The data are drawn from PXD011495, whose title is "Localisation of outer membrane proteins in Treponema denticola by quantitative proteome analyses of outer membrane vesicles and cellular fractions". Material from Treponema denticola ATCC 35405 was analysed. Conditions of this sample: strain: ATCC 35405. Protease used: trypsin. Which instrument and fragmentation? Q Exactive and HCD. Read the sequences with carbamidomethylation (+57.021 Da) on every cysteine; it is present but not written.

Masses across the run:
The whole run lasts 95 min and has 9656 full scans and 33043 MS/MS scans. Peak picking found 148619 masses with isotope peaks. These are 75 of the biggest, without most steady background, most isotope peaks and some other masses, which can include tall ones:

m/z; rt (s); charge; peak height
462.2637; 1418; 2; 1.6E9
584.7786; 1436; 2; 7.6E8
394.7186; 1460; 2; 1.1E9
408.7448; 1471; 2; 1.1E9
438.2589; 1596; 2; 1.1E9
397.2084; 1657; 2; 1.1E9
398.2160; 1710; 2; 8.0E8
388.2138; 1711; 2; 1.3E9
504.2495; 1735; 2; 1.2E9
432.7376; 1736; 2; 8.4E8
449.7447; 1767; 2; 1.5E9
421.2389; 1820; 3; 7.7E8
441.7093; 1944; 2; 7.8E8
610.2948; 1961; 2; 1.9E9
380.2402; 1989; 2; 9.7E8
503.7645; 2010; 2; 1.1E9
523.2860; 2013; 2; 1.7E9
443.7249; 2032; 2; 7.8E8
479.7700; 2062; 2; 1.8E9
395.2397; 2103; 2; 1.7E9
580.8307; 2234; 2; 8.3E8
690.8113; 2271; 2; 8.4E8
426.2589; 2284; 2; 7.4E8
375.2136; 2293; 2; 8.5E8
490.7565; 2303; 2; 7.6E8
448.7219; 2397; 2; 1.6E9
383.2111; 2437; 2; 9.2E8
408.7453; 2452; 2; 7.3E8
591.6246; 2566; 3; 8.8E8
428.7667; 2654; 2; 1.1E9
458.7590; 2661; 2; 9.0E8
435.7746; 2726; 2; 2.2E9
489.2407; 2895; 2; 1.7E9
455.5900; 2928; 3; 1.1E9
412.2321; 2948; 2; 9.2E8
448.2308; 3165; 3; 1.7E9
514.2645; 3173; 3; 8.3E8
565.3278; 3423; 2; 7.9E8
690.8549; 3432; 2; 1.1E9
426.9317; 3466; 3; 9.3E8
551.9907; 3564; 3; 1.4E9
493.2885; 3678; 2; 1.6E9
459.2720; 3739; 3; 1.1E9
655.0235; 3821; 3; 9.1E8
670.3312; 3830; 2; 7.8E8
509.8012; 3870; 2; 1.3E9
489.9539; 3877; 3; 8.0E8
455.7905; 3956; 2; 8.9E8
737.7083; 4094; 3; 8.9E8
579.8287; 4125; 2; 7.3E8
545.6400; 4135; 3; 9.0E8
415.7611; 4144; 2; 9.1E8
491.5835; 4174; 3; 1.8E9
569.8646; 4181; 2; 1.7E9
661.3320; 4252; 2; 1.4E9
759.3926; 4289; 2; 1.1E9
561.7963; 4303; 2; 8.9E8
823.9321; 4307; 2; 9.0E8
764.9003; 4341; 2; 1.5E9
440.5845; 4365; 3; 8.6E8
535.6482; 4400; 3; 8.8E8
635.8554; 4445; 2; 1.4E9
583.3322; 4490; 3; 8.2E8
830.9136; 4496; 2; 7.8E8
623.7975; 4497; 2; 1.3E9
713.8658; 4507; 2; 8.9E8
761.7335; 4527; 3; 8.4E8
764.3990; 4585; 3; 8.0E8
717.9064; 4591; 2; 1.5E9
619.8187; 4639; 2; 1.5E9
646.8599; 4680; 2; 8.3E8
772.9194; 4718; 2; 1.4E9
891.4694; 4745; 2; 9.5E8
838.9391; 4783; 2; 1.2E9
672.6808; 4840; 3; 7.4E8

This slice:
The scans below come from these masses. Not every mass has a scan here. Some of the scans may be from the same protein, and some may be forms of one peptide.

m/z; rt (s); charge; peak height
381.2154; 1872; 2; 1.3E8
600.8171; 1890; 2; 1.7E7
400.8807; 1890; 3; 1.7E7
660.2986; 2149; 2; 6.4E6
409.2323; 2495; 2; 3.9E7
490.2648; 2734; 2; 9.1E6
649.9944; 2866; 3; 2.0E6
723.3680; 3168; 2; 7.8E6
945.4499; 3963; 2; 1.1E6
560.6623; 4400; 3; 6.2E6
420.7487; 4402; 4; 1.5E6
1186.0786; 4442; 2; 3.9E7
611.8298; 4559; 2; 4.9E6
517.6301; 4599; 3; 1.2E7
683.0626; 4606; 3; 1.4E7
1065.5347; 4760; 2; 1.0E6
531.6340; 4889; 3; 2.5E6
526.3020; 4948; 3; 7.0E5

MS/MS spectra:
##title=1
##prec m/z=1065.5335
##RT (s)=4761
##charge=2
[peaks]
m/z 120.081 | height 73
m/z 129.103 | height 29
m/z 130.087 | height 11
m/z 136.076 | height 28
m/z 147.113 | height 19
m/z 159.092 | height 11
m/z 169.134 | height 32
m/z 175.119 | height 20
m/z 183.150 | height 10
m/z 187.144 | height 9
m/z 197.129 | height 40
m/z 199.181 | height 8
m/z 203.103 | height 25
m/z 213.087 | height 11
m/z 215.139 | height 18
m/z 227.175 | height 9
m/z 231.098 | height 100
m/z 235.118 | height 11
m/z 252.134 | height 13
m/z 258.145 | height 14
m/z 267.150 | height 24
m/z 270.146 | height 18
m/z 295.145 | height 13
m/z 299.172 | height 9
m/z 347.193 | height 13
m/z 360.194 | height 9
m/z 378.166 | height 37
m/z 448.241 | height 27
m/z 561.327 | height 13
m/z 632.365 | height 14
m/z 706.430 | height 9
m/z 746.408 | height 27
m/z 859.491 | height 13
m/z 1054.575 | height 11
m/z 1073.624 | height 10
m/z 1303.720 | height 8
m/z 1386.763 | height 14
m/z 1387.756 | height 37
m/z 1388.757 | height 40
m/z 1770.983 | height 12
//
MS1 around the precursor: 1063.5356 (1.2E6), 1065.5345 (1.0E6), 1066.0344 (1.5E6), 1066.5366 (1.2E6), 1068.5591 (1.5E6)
Call: TEFFSSQTETLINALTAEK - firm, 99%
From: Tetratricopeptide repeat protein (TDE_1245, Q73NB0)
Fragment assignments:
- b2, 231.098
- immonium F, 120.081
- int TL-H2O, 197.129
- b3, 378.166
- y1-H2O, 129.103
- y7, 746.408
- y4, 448.241
- a2, 203.103
- int FF-CO, 267.150
- y1, 147.113
- int TL, 215.139
- y6, 632.365
- y2-H2O, 258.145
- y8, 859.491
- int FF, 295.145
- y5, 561.327
- y3, 347.193
- b2-H2O, 213.087
- y1-NH3, 130.087
- y10, 1073.624
- int TL-CO, 187.144
- int INA, 299.172
- int LI, 227.175
- int LI-CO, 199.181
- y12, 1303.720

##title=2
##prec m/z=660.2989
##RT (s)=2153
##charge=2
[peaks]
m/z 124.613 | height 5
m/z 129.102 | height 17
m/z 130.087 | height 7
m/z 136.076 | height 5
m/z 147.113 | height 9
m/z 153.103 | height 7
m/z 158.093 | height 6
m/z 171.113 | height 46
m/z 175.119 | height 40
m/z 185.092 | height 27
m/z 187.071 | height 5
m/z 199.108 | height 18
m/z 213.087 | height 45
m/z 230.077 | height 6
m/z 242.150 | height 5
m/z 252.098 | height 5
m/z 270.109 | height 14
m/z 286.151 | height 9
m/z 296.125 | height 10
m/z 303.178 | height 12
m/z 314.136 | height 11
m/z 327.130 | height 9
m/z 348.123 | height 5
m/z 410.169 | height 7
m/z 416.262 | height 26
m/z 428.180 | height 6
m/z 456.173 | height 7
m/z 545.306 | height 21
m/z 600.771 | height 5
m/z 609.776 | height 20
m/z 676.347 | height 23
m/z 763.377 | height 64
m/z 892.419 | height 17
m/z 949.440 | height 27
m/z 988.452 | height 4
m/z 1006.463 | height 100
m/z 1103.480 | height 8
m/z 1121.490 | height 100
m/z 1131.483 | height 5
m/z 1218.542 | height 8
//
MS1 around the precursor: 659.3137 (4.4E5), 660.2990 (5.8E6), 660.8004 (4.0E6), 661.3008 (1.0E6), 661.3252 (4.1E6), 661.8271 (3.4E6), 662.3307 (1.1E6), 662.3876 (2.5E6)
Call: TPDGGESMELQR - firm, 99%
From: Tetratricopeptide repeat protein (TDE_1245, Q73NB0)
Fragment assignments:
- y10, 1121.490
- y9, 1006.463
- y6, 763.377
- a2, 171.113
- int PD, 213.087
- y1, 175.119
- y8, 949.440
- int PD-CO, 185.092
- y3, 416.262
- y5, 676.347
- y4, 545.306
- y11++, 609.776
- b2, 199.108
- y7, 892.419
- int PDG, 270.109
- y2, 303.178
- b3, 314.136
- b3-H2O, 296.125
- int PDGG, 327.130
- y2-NH3, 286.151
- y10-H2O, 1103.480
- y11, 1218.542
- b5-H2O, 410.169
- int PDGGE, 456.173
- y1-NH3, 158.093
- b5, 428.180
- int DGG, 230.077
- int ESM, 348.123
- y11-H2O++, 600.771
- int GE, 187.071
- int LQ, 242.150
- y9-H2O, 988.452

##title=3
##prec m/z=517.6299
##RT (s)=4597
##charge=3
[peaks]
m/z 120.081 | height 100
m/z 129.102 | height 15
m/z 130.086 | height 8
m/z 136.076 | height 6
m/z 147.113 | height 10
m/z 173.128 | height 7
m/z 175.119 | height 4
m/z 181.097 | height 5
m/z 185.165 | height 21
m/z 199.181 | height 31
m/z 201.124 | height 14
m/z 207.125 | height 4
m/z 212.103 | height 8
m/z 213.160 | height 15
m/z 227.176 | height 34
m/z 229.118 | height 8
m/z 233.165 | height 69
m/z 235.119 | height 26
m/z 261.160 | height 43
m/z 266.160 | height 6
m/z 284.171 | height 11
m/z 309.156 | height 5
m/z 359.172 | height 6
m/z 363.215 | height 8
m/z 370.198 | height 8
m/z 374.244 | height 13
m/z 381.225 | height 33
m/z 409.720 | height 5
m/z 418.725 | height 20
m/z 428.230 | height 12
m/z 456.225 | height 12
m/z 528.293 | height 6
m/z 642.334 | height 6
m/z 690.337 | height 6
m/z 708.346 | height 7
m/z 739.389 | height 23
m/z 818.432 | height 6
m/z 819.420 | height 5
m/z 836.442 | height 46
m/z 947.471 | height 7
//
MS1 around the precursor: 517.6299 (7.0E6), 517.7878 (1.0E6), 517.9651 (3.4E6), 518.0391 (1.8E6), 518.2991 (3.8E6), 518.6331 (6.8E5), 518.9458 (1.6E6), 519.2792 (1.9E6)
Call: LFLLVEPPNFPHK - firm, 99%
From: Uncharacterized protein (TDE_1944, Q73LC1)
Fragment assignments:
- immonium F, 120.081
- a2, 233.165
- y7, 836.442
- b2, 261.160
- int LL, 227.176
- y3, 381.225
- int LL-CO, 199.181
- int PH, 235.119
- y6, 739.389
- int LV-CO, 185.165
- y7++, 418.725
- int LV, 213.160
- y1-H2O, 129.102
- int VE-CO, 201.124
- b3, 374.244
- int PPNF, 456.225
- y2, 284.171
- y1, 147.113
- int VE, 229.118
- y6++, 370.198
- int PN, 212.103
- y1-NH3, 130.086
- y3-H2O, 363.215
- y8-H2O, 947.471
- int PPNFPH, 690.337
- y2-H2O, 266.160
- y5, 642.334
- y4, 528.293
- int PNF, 359.172
- int PPN, 309.156
- y7-NH3, 819.420
- int PH-CO, 207.125

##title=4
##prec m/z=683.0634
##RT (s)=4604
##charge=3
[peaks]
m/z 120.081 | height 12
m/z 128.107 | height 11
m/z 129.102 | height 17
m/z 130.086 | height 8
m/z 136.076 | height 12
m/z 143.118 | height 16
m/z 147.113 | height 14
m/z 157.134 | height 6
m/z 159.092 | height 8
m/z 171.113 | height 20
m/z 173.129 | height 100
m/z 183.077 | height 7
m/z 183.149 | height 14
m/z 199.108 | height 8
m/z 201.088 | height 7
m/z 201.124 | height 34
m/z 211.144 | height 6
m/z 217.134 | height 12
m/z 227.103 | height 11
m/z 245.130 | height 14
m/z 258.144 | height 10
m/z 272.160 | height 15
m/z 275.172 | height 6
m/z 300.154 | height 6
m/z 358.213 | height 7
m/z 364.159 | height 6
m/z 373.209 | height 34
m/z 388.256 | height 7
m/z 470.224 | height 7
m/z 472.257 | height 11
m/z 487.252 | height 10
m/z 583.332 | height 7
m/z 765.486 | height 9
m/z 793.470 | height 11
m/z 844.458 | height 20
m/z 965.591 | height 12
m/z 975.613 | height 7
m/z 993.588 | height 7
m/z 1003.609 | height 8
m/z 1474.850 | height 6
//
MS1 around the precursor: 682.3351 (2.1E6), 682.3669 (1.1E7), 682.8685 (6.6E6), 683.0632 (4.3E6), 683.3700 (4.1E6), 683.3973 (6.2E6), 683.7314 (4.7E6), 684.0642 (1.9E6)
Call: SIALQNRPIPLPFLNPEK - good, 90%
From: Tetratricopeptide repeat protein (TDE_1245, Q73NB0)
Fragment assignments:
- a2, 173.129
- b2, 201.124
- y3, 373.209
- y7, 844.458
- y1-H2O, 129.102
- b3, 272.160
- y1, 147.113
- int PF, 245.130
- int PI-CO, 183.149
- int PF-CO, 217.134
- a9, 965.591
- immonium F, 120.081
- int PE, 227.103
- int PFLN, 472.257
- y2-H2O, 258.144
- y4, 487.252
- y1-NH3, 130.086
- int PE-CO, 199.108
- int LPF, 358.213
- b9, 993.588
- y4-NH3, 470.224
- int PI, 211.144

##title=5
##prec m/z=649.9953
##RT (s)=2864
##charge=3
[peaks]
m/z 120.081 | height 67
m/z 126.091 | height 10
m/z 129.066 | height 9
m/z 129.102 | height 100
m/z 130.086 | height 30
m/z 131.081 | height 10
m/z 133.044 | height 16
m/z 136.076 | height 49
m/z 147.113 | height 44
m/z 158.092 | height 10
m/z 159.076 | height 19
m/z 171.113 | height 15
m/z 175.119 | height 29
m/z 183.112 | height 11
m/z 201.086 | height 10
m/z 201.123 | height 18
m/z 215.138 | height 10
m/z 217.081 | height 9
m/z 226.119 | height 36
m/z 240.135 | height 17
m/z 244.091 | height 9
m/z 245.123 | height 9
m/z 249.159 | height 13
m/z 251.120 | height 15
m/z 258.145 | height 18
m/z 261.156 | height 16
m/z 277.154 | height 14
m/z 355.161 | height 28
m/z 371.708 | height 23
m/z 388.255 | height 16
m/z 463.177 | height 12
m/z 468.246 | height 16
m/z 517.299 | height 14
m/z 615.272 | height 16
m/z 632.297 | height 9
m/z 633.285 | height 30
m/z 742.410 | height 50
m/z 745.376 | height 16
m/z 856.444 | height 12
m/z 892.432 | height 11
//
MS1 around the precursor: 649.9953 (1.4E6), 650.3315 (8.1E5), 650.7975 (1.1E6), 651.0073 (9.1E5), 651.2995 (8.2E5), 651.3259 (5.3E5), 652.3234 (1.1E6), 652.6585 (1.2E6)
Call: TGSEKIEFAENPQELQK - firm, 99%
From: Tetratricopeptide repeat protein (TDE_1245, Q73NB0)
Fragment assignments:
- y1-H2O, 129.102
- immonium F, 120.081
- y6, 742.410
- y1, 147.113
- y1-NH3, 130.086
- int PQE, 355.161
- y6++, 371.708
- b2, 159.076
- y2-NH3, 258.145
- int PQEL, 468.246
- y3, 388.255
- b7, 745.376
- y4, 517.299
- y7, 856.444
- b8, 892.432
- a2, 131.081

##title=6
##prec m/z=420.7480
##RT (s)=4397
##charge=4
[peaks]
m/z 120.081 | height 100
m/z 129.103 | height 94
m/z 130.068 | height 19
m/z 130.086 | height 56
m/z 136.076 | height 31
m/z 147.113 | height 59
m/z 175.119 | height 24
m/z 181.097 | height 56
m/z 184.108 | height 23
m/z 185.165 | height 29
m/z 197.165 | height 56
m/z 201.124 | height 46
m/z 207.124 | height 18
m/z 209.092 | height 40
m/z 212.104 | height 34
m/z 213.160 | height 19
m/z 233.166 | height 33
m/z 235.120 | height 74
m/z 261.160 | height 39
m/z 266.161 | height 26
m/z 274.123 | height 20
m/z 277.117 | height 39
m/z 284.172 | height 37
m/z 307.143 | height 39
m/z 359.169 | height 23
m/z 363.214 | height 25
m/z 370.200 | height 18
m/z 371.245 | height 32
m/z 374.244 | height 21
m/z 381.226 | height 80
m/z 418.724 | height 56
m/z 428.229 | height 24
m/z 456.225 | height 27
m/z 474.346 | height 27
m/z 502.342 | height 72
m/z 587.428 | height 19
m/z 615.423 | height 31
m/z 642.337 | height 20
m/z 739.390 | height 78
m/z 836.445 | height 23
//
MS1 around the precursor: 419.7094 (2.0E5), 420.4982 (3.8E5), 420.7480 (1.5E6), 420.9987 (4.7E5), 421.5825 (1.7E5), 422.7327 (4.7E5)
Call: KLFLLVEPPNFPHK isolated at M+1 - firm, 99%
From: Uncharacterized protein (TDE_1944, Q73LC1)
Fragment assignments:
- immonium F, 120.081
- y1-H2O, 129.103
- y3, 381.226
- y6, 739.390
- int PH, 235.120
- b4, 502.342
- y1, 147.113
- y1-NH3, 130.086
- y7++, 418.724
- int LF, 261.160
- y2, 284.172
- int PN, 212.104
- int LF-CO, 233.166
- b3-H2O, 371.245
- b5, 615.423
- int LV-CO, 185.165
- a4, 474.346
- int PPNF, 456.225
- y2-H2O, 266.161
- y3-H2O, 363.214
- y7, 836.445
- int PNF, 359.169
- int PN-CO, 184.108
- int LFL, 374.244
- y5, 642.337
- a5, 587.428
- int LV, 213.160
- y6++, 370.200
- int PH-CO, 207.124

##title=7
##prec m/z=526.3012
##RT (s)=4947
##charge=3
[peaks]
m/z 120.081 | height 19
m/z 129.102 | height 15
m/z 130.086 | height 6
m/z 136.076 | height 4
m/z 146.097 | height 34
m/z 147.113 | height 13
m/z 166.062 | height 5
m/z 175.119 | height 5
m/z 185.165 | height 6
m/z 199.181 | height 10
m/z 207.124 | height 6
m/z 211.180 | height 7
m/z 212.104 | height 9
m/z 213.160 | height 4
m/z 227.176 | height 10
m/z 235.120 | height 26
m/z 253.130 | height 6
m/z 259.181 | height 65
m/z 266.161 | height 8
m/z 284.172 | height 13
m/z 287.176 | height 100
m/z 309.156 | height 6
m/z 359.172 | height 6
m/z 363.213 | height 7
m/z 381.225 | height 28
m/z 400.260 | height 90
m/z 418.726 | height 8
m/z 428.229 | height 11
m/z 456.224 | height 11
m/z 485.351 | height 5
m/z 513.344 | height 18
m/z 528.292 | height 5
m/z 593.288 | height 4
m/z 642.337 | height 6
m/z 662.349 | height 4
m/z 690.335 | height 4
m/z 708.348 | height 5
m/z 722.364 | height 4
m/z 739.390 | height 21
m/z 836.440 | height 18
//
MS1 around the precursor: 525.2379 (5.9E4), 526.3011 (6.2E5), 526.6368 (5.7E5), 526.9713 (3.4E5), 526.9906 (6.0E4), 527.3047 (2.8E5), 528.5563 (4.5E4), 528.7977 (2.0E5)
Compared with scan 3, the neutral mass is about 26.01 Da heavier. The peaks in common include scan 3's y1, y2, y3, y4, y5, y6, y7 and y7++. Shifted by that mass: scan 3's b2 to 287.176, b3 to 400.260.
Call: (+26.02)-LFLLVEPPNFPHK - good, 90%
From: Uncharacterized protein (TDE_1944, Q73LC1)
Fragment assignments:
- b2, 287.176
- b3, 400.260
- a2, 259.181
- y3, 381.225
- int PH, 235.120
- y6, 739.390
- immonium F, 120.081
- b4, 513.344
- y7, 836.440
- y1-H2O, 129.102
- y2, 284.172
- y1, 147.113
- int PPNF, 456.224
- int LL-CO, 199.181
- int LL, 227.176
- int PN, 212.104
- y7++, 418.726
- y2-H2O, 266.161
- y3-H2O, 363.213
- int PPN, 309.156
- int PH-CO, 207.124
- y5, 642.337
- int LV-CO, 185.165
- int PNF, 359.172
- y1-NH3, 130.086
- y4, 528.292
- a4, 485.351
- int PPNFPH, 690.335
- y6-NH3, 722.364
- int LV, 213.160

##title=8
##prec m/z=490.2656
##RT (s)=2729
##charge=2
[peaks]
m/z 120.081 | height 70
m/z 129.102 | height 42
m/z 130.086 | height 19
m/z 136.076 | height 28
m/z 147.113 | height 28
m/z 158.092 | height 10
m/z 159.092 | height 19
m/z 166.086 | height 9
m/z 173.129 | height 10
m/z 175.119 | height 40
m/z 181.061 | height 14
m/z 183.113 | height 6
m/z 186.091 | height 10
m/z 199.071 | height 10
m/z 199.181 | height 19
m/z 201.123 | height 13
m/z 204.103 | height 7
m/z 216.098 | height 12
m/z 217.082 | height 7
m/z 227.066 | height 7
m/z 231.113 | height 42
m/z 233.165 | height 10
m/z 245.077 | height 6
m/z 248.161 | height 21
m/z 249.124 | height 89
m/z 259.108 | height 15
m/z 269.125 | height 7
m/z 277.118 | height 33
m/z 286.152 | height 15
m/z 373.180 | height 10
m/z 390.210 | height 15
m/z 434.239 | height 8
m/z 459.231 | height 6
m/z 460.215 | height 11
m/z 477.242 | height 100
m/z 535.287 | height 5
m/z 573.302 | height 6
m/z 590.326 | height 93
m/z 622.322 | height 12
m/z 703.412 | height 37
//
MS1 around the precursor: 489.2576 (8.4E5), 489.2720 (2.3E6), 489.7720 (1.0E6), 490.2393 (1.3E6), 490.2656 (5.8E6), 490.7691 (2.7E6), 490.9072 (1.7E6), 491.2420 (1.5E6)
Call: EFIISSQR - firm, 99%
From: Tetratricopeptide repeat protein (TDE_1245, Q73NB0)
Fragment assignments:
- y4, 477.242
- a2, 249.124
- immonium F, 120.081
- y1, 175.119
- y6, 703.412
- b2, 277.118
- y2-NH3, 286.152
- b2-H2O, 259.108
- int IS, 201.123
- int SQ, 216.098
- y4-NH3, 460.215
- int IS-CO, 173.129
- y3-NH3, 373.180
- y1-NH3, 158.092
- y5-NH3, 573.302
- int IS-H2O, 183.113
- y4-H2O, 459.231

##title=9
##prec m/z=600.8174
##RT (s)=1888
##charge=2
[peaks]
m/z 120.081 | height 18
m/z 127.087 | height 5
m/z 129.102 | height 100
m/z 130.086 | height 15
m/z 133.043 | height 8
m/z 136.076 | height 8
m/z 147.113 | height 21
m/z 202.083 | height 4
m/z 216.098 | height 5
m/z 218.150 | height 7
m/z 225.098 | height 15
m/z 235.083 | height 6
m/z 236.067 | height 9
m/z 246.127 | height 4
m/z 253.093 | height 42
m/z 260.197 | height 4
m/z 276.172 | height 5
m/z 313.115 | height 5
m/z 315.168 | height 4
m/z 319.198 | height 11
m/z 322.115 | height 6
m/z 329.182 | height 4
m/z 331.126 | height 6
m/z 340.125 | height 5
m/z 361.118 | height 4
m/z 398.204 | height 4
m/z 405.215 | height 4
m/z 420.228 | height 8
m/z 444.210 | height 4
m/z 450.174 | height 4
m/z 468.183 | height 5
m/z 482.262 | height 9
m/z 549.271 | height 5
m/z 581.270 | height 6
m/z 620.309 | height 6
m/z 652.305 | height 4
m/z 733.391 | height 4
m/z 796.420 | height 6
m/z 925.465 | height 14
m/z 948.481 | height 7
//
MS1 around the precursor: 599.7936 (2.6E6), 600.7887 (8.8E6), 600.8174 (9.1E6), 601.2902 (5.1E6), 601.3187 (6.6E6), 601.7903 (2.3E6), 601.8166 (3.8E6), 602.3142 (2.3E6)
Call: FKESNIYTAK - firm, 99%
From: Uncharacterized protein (TDE_1944, Q73LC1)
Fragment assignments:
- y1-H2O, 129.102
- y1, 147.113
- immonium F, 120.081
- y1-NH3, 130.086
- y8, 925.465
- y3, 319.198
- y4, 482.262
- immonium Y, 136.076
- y2, 218.150
- y7, 796.420
- int ESN, 331.126
- int ESN-H2O, 313.115
- b2, 276.172
- int ESNI, 444.210
- int SNI, 315.168
- b3, 405.215

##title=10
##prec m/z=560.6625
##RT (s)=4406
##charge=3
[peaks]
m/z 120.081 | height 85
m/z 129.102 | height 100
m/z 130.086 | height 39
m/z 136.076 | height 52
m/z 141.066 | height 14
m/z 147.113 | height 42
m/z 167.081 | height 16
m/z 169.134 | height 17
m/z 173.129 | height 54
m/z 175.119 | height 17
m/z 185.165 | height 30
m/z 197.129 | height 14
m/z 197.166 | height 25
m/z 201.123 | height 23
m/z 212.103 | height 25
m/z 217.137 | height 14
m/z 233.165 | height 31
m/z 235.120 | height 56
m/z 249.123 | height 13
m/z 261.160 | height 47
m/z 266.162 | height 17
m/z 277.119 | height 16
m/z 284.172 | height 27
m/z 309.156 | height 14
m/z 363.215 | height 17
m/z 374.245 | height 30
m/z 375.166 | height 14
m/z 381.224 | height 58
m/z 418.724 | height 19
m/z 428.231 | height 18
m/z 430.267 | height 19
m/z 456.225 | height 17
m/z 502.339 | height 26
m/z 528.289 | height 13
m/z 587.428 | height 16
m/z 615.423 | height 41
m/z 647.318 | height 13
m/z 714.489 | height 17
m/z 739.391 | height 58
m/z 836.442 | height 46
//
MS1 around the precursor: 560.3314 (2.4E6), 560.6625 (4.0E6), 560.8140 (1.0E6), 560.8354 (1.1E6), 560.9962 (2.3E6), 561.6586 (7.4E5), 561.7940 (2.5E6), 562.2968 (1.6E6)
Call: KLFLLVEPPNFPHK isolated at M+1 - firm, 99%
From: Uncharacterized protein (TDE_1944, Q73LC1)
Fragment assignments:
- y1-H2O, 129.102
- immonium F, 120.081
- y3, 381.224
- y6, 739.391
- y7, 836.442
- y1, 147.113
- b5, 615.423
- y1-NH3, 130.086
- int LFL, 374.245
- y2, 284.172
- b4, 502.339
- y7++, 418.724
- y2-H2O, 266.162
- y3-H2O, 363.215
- int PPNF, 456.225
- b6, 714.489
- a5, 587.428
- int PPN, 309.156
- y4, 528.289

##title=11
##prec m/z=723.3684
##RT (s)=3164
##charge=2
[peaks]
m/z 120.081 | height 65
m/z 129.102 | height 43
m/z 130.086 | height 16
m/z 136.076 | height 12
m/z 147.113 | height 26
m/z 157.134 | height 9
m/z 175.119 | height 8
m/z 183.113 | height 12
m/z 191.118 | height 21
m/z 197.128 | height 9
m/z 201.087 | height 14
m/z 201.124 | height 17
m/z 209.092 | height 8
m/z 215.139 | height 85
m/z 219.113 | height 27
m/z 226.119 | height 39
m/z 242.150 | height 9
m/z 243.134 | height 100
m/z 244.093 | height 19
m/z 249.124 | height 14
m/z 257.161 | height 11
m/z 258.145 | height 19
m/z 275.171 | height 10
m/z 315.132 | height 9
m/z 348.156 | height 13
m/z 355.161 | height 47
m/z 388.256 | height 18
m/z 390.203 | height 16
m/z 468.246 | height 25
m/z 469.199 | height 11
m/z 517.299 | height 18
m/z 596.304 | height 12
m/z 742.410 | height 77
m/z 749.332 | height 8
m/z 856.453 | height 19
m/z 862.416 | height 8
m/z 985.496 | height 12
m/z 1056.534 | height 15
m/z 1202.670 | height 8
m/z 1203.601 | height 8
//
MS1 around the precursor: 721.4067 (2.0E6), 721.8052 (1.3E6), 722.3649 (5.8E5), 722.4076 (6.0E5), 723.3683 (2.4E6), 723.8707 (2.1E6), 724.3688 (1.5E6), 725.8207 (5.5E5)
Relative to scan 5, the neutral mass is about 502.24 Da lighter. Recurring here: that scan's y1, y3, y4, y6 and y7. Moved by the same mass: that scan's b7 to 243.134 (b2 here).
Call: IEFAENPQELQK - firm, 99%
From: Tetratricopeptide repeat protein (TDE_1245, Q73NB0)
Fragment assignments:
- b2, 243.134
- a2, 215.139
- y6, 742.410
- immonium F, 120.081
- int PQE, 355.161
- y1-H2O, 129.102
- int PQ, 226.119
- int FA, 219.113
- y1, 147.113
- int PQEL, 468.246
- int FA-CO, 191.118
- int EN, 244.093
- y7, 856.453
- y2-NH3, 258.145
- y4, 517.299
- y3, 388.256
- y1-NH3, 130.086
- b3, 390.203
- y9, 1056.534
- int AE, 201.087
- int EFA, 348.156
- int PQELQ, 596.304
- y8, 985.496
- y2-H2O, 257.161
- y2, 275.171
- int LQ, 242.150
- int AEN, 315.132
- y10, 1203.601

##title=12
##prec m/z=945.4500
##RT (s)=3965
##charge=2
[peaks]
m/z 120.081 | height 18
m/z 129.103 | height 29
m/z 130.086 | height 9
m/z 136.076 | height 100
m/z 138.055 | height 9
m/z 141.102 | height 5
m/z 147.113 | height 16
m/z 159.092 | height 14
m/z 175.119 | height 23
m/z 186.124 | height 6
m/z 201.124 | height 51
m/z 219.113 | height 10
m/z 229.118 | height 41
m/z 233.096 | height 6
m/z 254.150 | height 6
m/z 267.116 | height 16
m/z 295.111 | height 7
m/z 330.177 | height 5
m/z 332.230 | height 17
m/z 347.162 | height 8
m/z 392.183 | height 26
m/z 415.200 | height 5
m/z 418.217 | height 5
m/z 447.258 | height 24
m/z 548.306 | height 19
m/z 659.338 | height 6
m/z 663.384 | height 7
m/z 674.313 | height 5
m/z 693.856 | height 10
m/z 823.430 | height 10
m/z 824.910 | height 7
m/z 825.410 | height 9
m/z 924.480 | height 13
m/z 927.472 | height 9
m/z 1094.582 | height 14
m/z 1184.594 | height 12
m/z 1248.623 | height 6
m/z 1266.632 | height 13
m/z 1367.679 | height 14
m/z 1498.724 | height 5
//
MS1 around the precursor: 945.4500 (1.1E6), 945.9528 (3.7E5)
Call: DIYMTGDGLTFQTN(+0.98)GKK - firm, 99%
From: Uncharacterized protein (TDE_1944, Q73LC1)
Fragment assignments:
- immonium Y, 136.076
- a2, 201.124
- b2, 229.118
- y1-H2O, 129.103
- b3, 392.183
- y4, 447.258
- y5, 548.306
- immonium F, 120.081
- y3, 332.230
- int YM-CO, 267.116
- y1, 147.113
- y13, 1367.679
- y10, 1094.582
- y12, 1266.632
- y8, 924.480
- y7, 823.430
- y1-NH3, 130.086
- int YM, 295.111
- int GK, 186.124
- y6-NH3, 659.338
- int MT, 233.096
- y12-H2O, 1248.623
- y14, 1498.724

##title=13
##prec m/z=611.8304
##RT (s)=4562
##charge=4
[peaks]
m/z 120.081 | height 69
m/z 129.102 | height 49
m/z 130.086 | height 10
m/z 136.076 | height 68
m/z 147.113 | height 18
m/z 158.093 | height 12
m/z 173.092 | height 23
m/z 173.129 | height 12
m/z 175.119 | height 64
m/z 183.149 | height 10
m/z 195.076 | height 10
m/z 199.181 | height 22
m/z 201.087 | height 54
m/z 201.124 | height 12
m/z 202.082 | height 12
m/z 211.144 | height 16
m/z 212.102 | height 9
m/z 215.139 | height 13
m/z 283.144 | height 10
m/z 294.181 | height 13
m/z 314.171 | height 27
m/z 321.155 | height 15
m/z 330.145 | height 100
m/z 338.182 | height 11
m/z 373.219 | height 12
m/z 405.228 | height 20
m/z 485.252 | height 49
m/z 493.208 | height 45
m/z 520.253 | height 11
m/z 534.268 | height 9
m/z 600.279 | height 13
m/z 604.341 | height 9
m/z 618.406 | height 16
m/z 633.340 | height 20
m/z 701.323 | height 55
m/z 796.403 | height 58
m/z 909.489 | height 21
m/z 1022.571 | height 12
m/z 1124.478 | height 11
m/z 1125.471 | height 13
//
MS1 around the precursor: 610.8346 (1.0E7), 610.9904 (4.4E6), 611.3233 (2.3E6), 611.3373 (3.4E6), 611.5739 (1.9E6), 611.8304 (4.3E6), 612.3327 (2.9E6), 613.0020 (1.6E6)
Call: RTEFFSSQTETLINALTAEKR isolated at M+2 - speculative, 15%; else AELSAASKELHAVHQWGIEVIR - speculative, 15%
More than one sequence is compatible with the scan.
From: Tetratricopeptide repeat protein (TDE_1245, Q73NB0), if the peptide is right
Fragment assignments under the best match:
- immonium F, 120.081
- y1, 175.119
- y1-NH3, 158.093
- b4, 534.268
- y5, 604.341

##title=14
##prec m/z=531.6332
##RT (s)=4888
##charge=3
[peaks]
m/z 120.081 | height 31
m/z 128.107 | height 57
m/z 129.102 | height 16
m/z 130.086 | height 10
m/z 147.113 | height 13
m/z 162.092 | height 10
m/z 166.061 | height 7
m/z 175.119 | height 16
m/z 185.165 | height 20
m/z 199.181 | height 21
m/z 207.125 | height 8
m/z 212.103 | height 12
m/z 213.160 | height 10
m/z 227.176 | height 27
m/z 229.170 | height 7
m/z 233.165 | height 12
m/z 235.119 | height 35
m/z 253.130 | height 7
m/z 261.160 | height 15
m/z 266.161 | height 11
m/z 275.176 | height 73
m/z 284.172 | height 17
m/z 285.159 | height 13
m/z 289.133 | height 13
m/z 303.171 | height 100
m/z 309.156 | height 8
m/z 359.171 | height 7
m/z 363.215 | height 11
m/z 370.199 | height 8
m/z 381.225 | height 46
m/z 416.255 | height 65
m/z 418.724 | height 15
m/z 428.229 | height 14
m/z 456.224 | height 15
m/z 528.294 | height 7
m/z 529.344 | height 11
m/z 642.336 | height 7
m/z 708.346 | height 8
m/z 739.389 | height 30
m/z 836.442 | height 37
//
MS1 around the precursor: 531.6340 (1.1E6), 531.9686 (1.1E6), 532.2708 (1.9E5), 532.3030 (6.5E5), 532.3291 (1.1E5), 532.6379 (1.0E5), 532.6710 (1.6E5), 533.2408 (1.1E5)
Against scan 3, this peptide measures about 42.01 Da heavier. Shared peaks include that scan's y2, y3, y4, y5, y6, y6++, y7 and y7++. Moved by the same mass: that scan's b2 to 303.171, b3 to 416.255.
Call: (+42.01)-LFLLVEPPNFPHK - good, 90%
From: Uncharacterized protein (TDE_1944, Q73LC1)
Fragment assignments:
- b2, 303.171
- a2, 275.176
- b3, 416.255
- a1, 128.107
- y3, 381.225
- y7, 836.442
- int PH, 235.119
- immonium F, 120.081
- y6, 739.389
- int LL, 227.176
- int LL-CO, 199.181
- int LV-CO, 185.165
- y2, 284.172
- y1-H2O, 129.102
- int FL, 261.160
- y7++, 418.724
- int PPNF, 456.224
- y1, 147.113
- b2-H2O, 285.159
- int FL-CO, 233.165
- int PN, 212.103
- y3-H2O, 363.215
- y2-H2O, 266.161
- b4, 529.344
- int LV, 213.160
- y1-NH3, 130.086
- y6++, 370.199
- int PPN, 309.156
- int PH-CO, 207.125
- y5, 642.336
- int PNF, 359.171
- y4, 528.294

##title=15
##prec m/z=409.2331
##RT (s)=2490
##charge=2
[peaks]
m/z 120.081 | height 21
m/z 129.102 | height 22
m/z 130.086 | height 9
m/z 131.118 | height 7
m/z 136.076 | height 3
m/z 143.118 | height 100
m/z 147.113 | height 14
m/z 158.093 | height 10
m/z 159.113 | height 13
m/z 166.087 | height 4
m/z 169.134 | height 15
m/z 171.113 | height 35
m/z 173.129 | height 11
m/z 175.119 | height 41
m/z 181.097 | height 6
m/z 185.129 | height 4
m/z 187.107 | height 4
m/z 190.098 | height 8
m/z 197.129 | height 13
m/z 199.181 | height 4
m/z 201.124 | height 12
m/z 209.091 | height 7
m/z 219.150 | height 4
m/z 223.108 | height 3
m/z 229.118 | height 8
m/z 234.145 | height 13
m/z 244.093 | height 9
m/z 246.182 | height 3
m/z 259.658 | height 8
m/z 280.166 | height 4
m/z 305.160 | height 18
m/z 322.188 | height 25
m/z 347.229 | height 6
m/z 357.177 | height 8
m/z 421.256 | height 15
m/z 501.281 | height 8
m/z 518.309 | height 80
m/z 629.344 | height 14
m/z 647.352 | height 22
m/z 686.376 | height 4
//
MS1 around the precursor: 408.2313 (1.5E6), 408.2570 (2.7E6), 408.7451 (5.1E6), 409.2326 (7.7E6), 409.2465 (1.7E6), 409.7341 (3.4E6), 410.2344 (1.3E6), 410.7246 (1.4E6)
Call: AVEPVFR - firm, 99%
From: Uncharacterized protein (TDE_1944, Q73LC1)
Fragment assignments:
- a2, 143.118
- y4, 518.309
- y1, 175.119
- b2, 171.113
- y2, 322.188
- y5, 647.352
- immonium F, 120.081
- y2-NH3, 305.160
- y3, 421.256
- int PV-CO, 169.134
- y5-H2O, 629.344
- int PV, 197.129
- int VE-CO, 201.124
- y1-NH3, 158.093
- y4-NH3, 501.281
- y4++, 259.658
- int VE, 229.118

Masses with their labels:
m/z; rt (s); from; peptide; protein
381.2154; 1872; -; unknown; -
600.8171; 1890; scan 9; FKESNIYTAK; Uncharacterized protein (Q73LC1)
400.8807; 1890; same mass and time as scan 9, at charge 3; FKESNIYTAK; Uncharacterized protein (Q73LC1)
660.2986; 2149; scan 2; TPDGGESMELQR; Tetratricopeptide repeat protein (Q73NB0)
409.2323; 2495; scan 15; AVEPVFR; Uncharacterized protein (Q73LC1)
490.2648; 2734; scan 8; EFIISSQR; Tetratricopeptide repeat protein (Q73NB0)
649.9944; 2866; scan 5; TGSEKIEFAENPQELQK; Tetratricopeptide repeat protein (Q73NB0)
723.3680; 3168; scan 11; IEFAENPQELQK; Tetratricopeptide repeat protein (Q73NB0)
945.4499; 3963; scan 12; DIYMTGDGLTFQTN(+0.98)GKK; Uncharacterized protein (Q73LC1)
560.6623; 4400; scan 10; KLFLLVEPPNFPHK isolated at M+1; Uncharacterized protein (Q73LC1)
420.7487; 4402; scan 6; KLFLLVEPPNFPHK isolated at M+1; Uncharacterized protein (Q73LC1)
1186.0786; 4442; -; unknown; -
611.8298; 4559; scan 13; RTEFFSSQTETLINALTAEKR isolated at M+2 (only a guess); Tetratricopeptide repeat protein (Q73NB0), if the peptide is right
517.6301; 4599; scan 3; LFLLVEPPNFPHK; Uncharacterized protein (Q73LC1)
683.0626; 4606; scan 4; SIALQNRPIPLPFLNPEK; Tetratricopeptide repeat protein (Q73NB0)
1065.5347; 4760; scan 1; TEFFSSQTETLINALTAEK; Tetratricopeptide repeat protein (Q73NB0)
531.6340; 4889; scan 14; (+42.01)-LFLLVEPPNFPHK; Uncharacterized protein (Q73LC1)
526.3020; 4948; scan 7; (+26.02)-LFLLVEPPNFPHK; Uncharacterized protein (Q73LC1)

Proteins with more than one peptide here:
- Scans 1, 2, 4, 5, 8 and 11: 6 peptides of Tetratricopeptide repeat protein (TDE_1245, Q73NB0). These scans cover residues 45-61, 174-191, 197-215, 220-227 and 239-250 of its 329 residues. Scan 13 may belong here too.
- Scans 3, 6, 7, 9, 10, 12, 14 and 15: 5 peptides of Uncharacterized protein (TDE_1944, Q73LC1). These scans cover residues 49-85 and 95-104 of its 185 residues.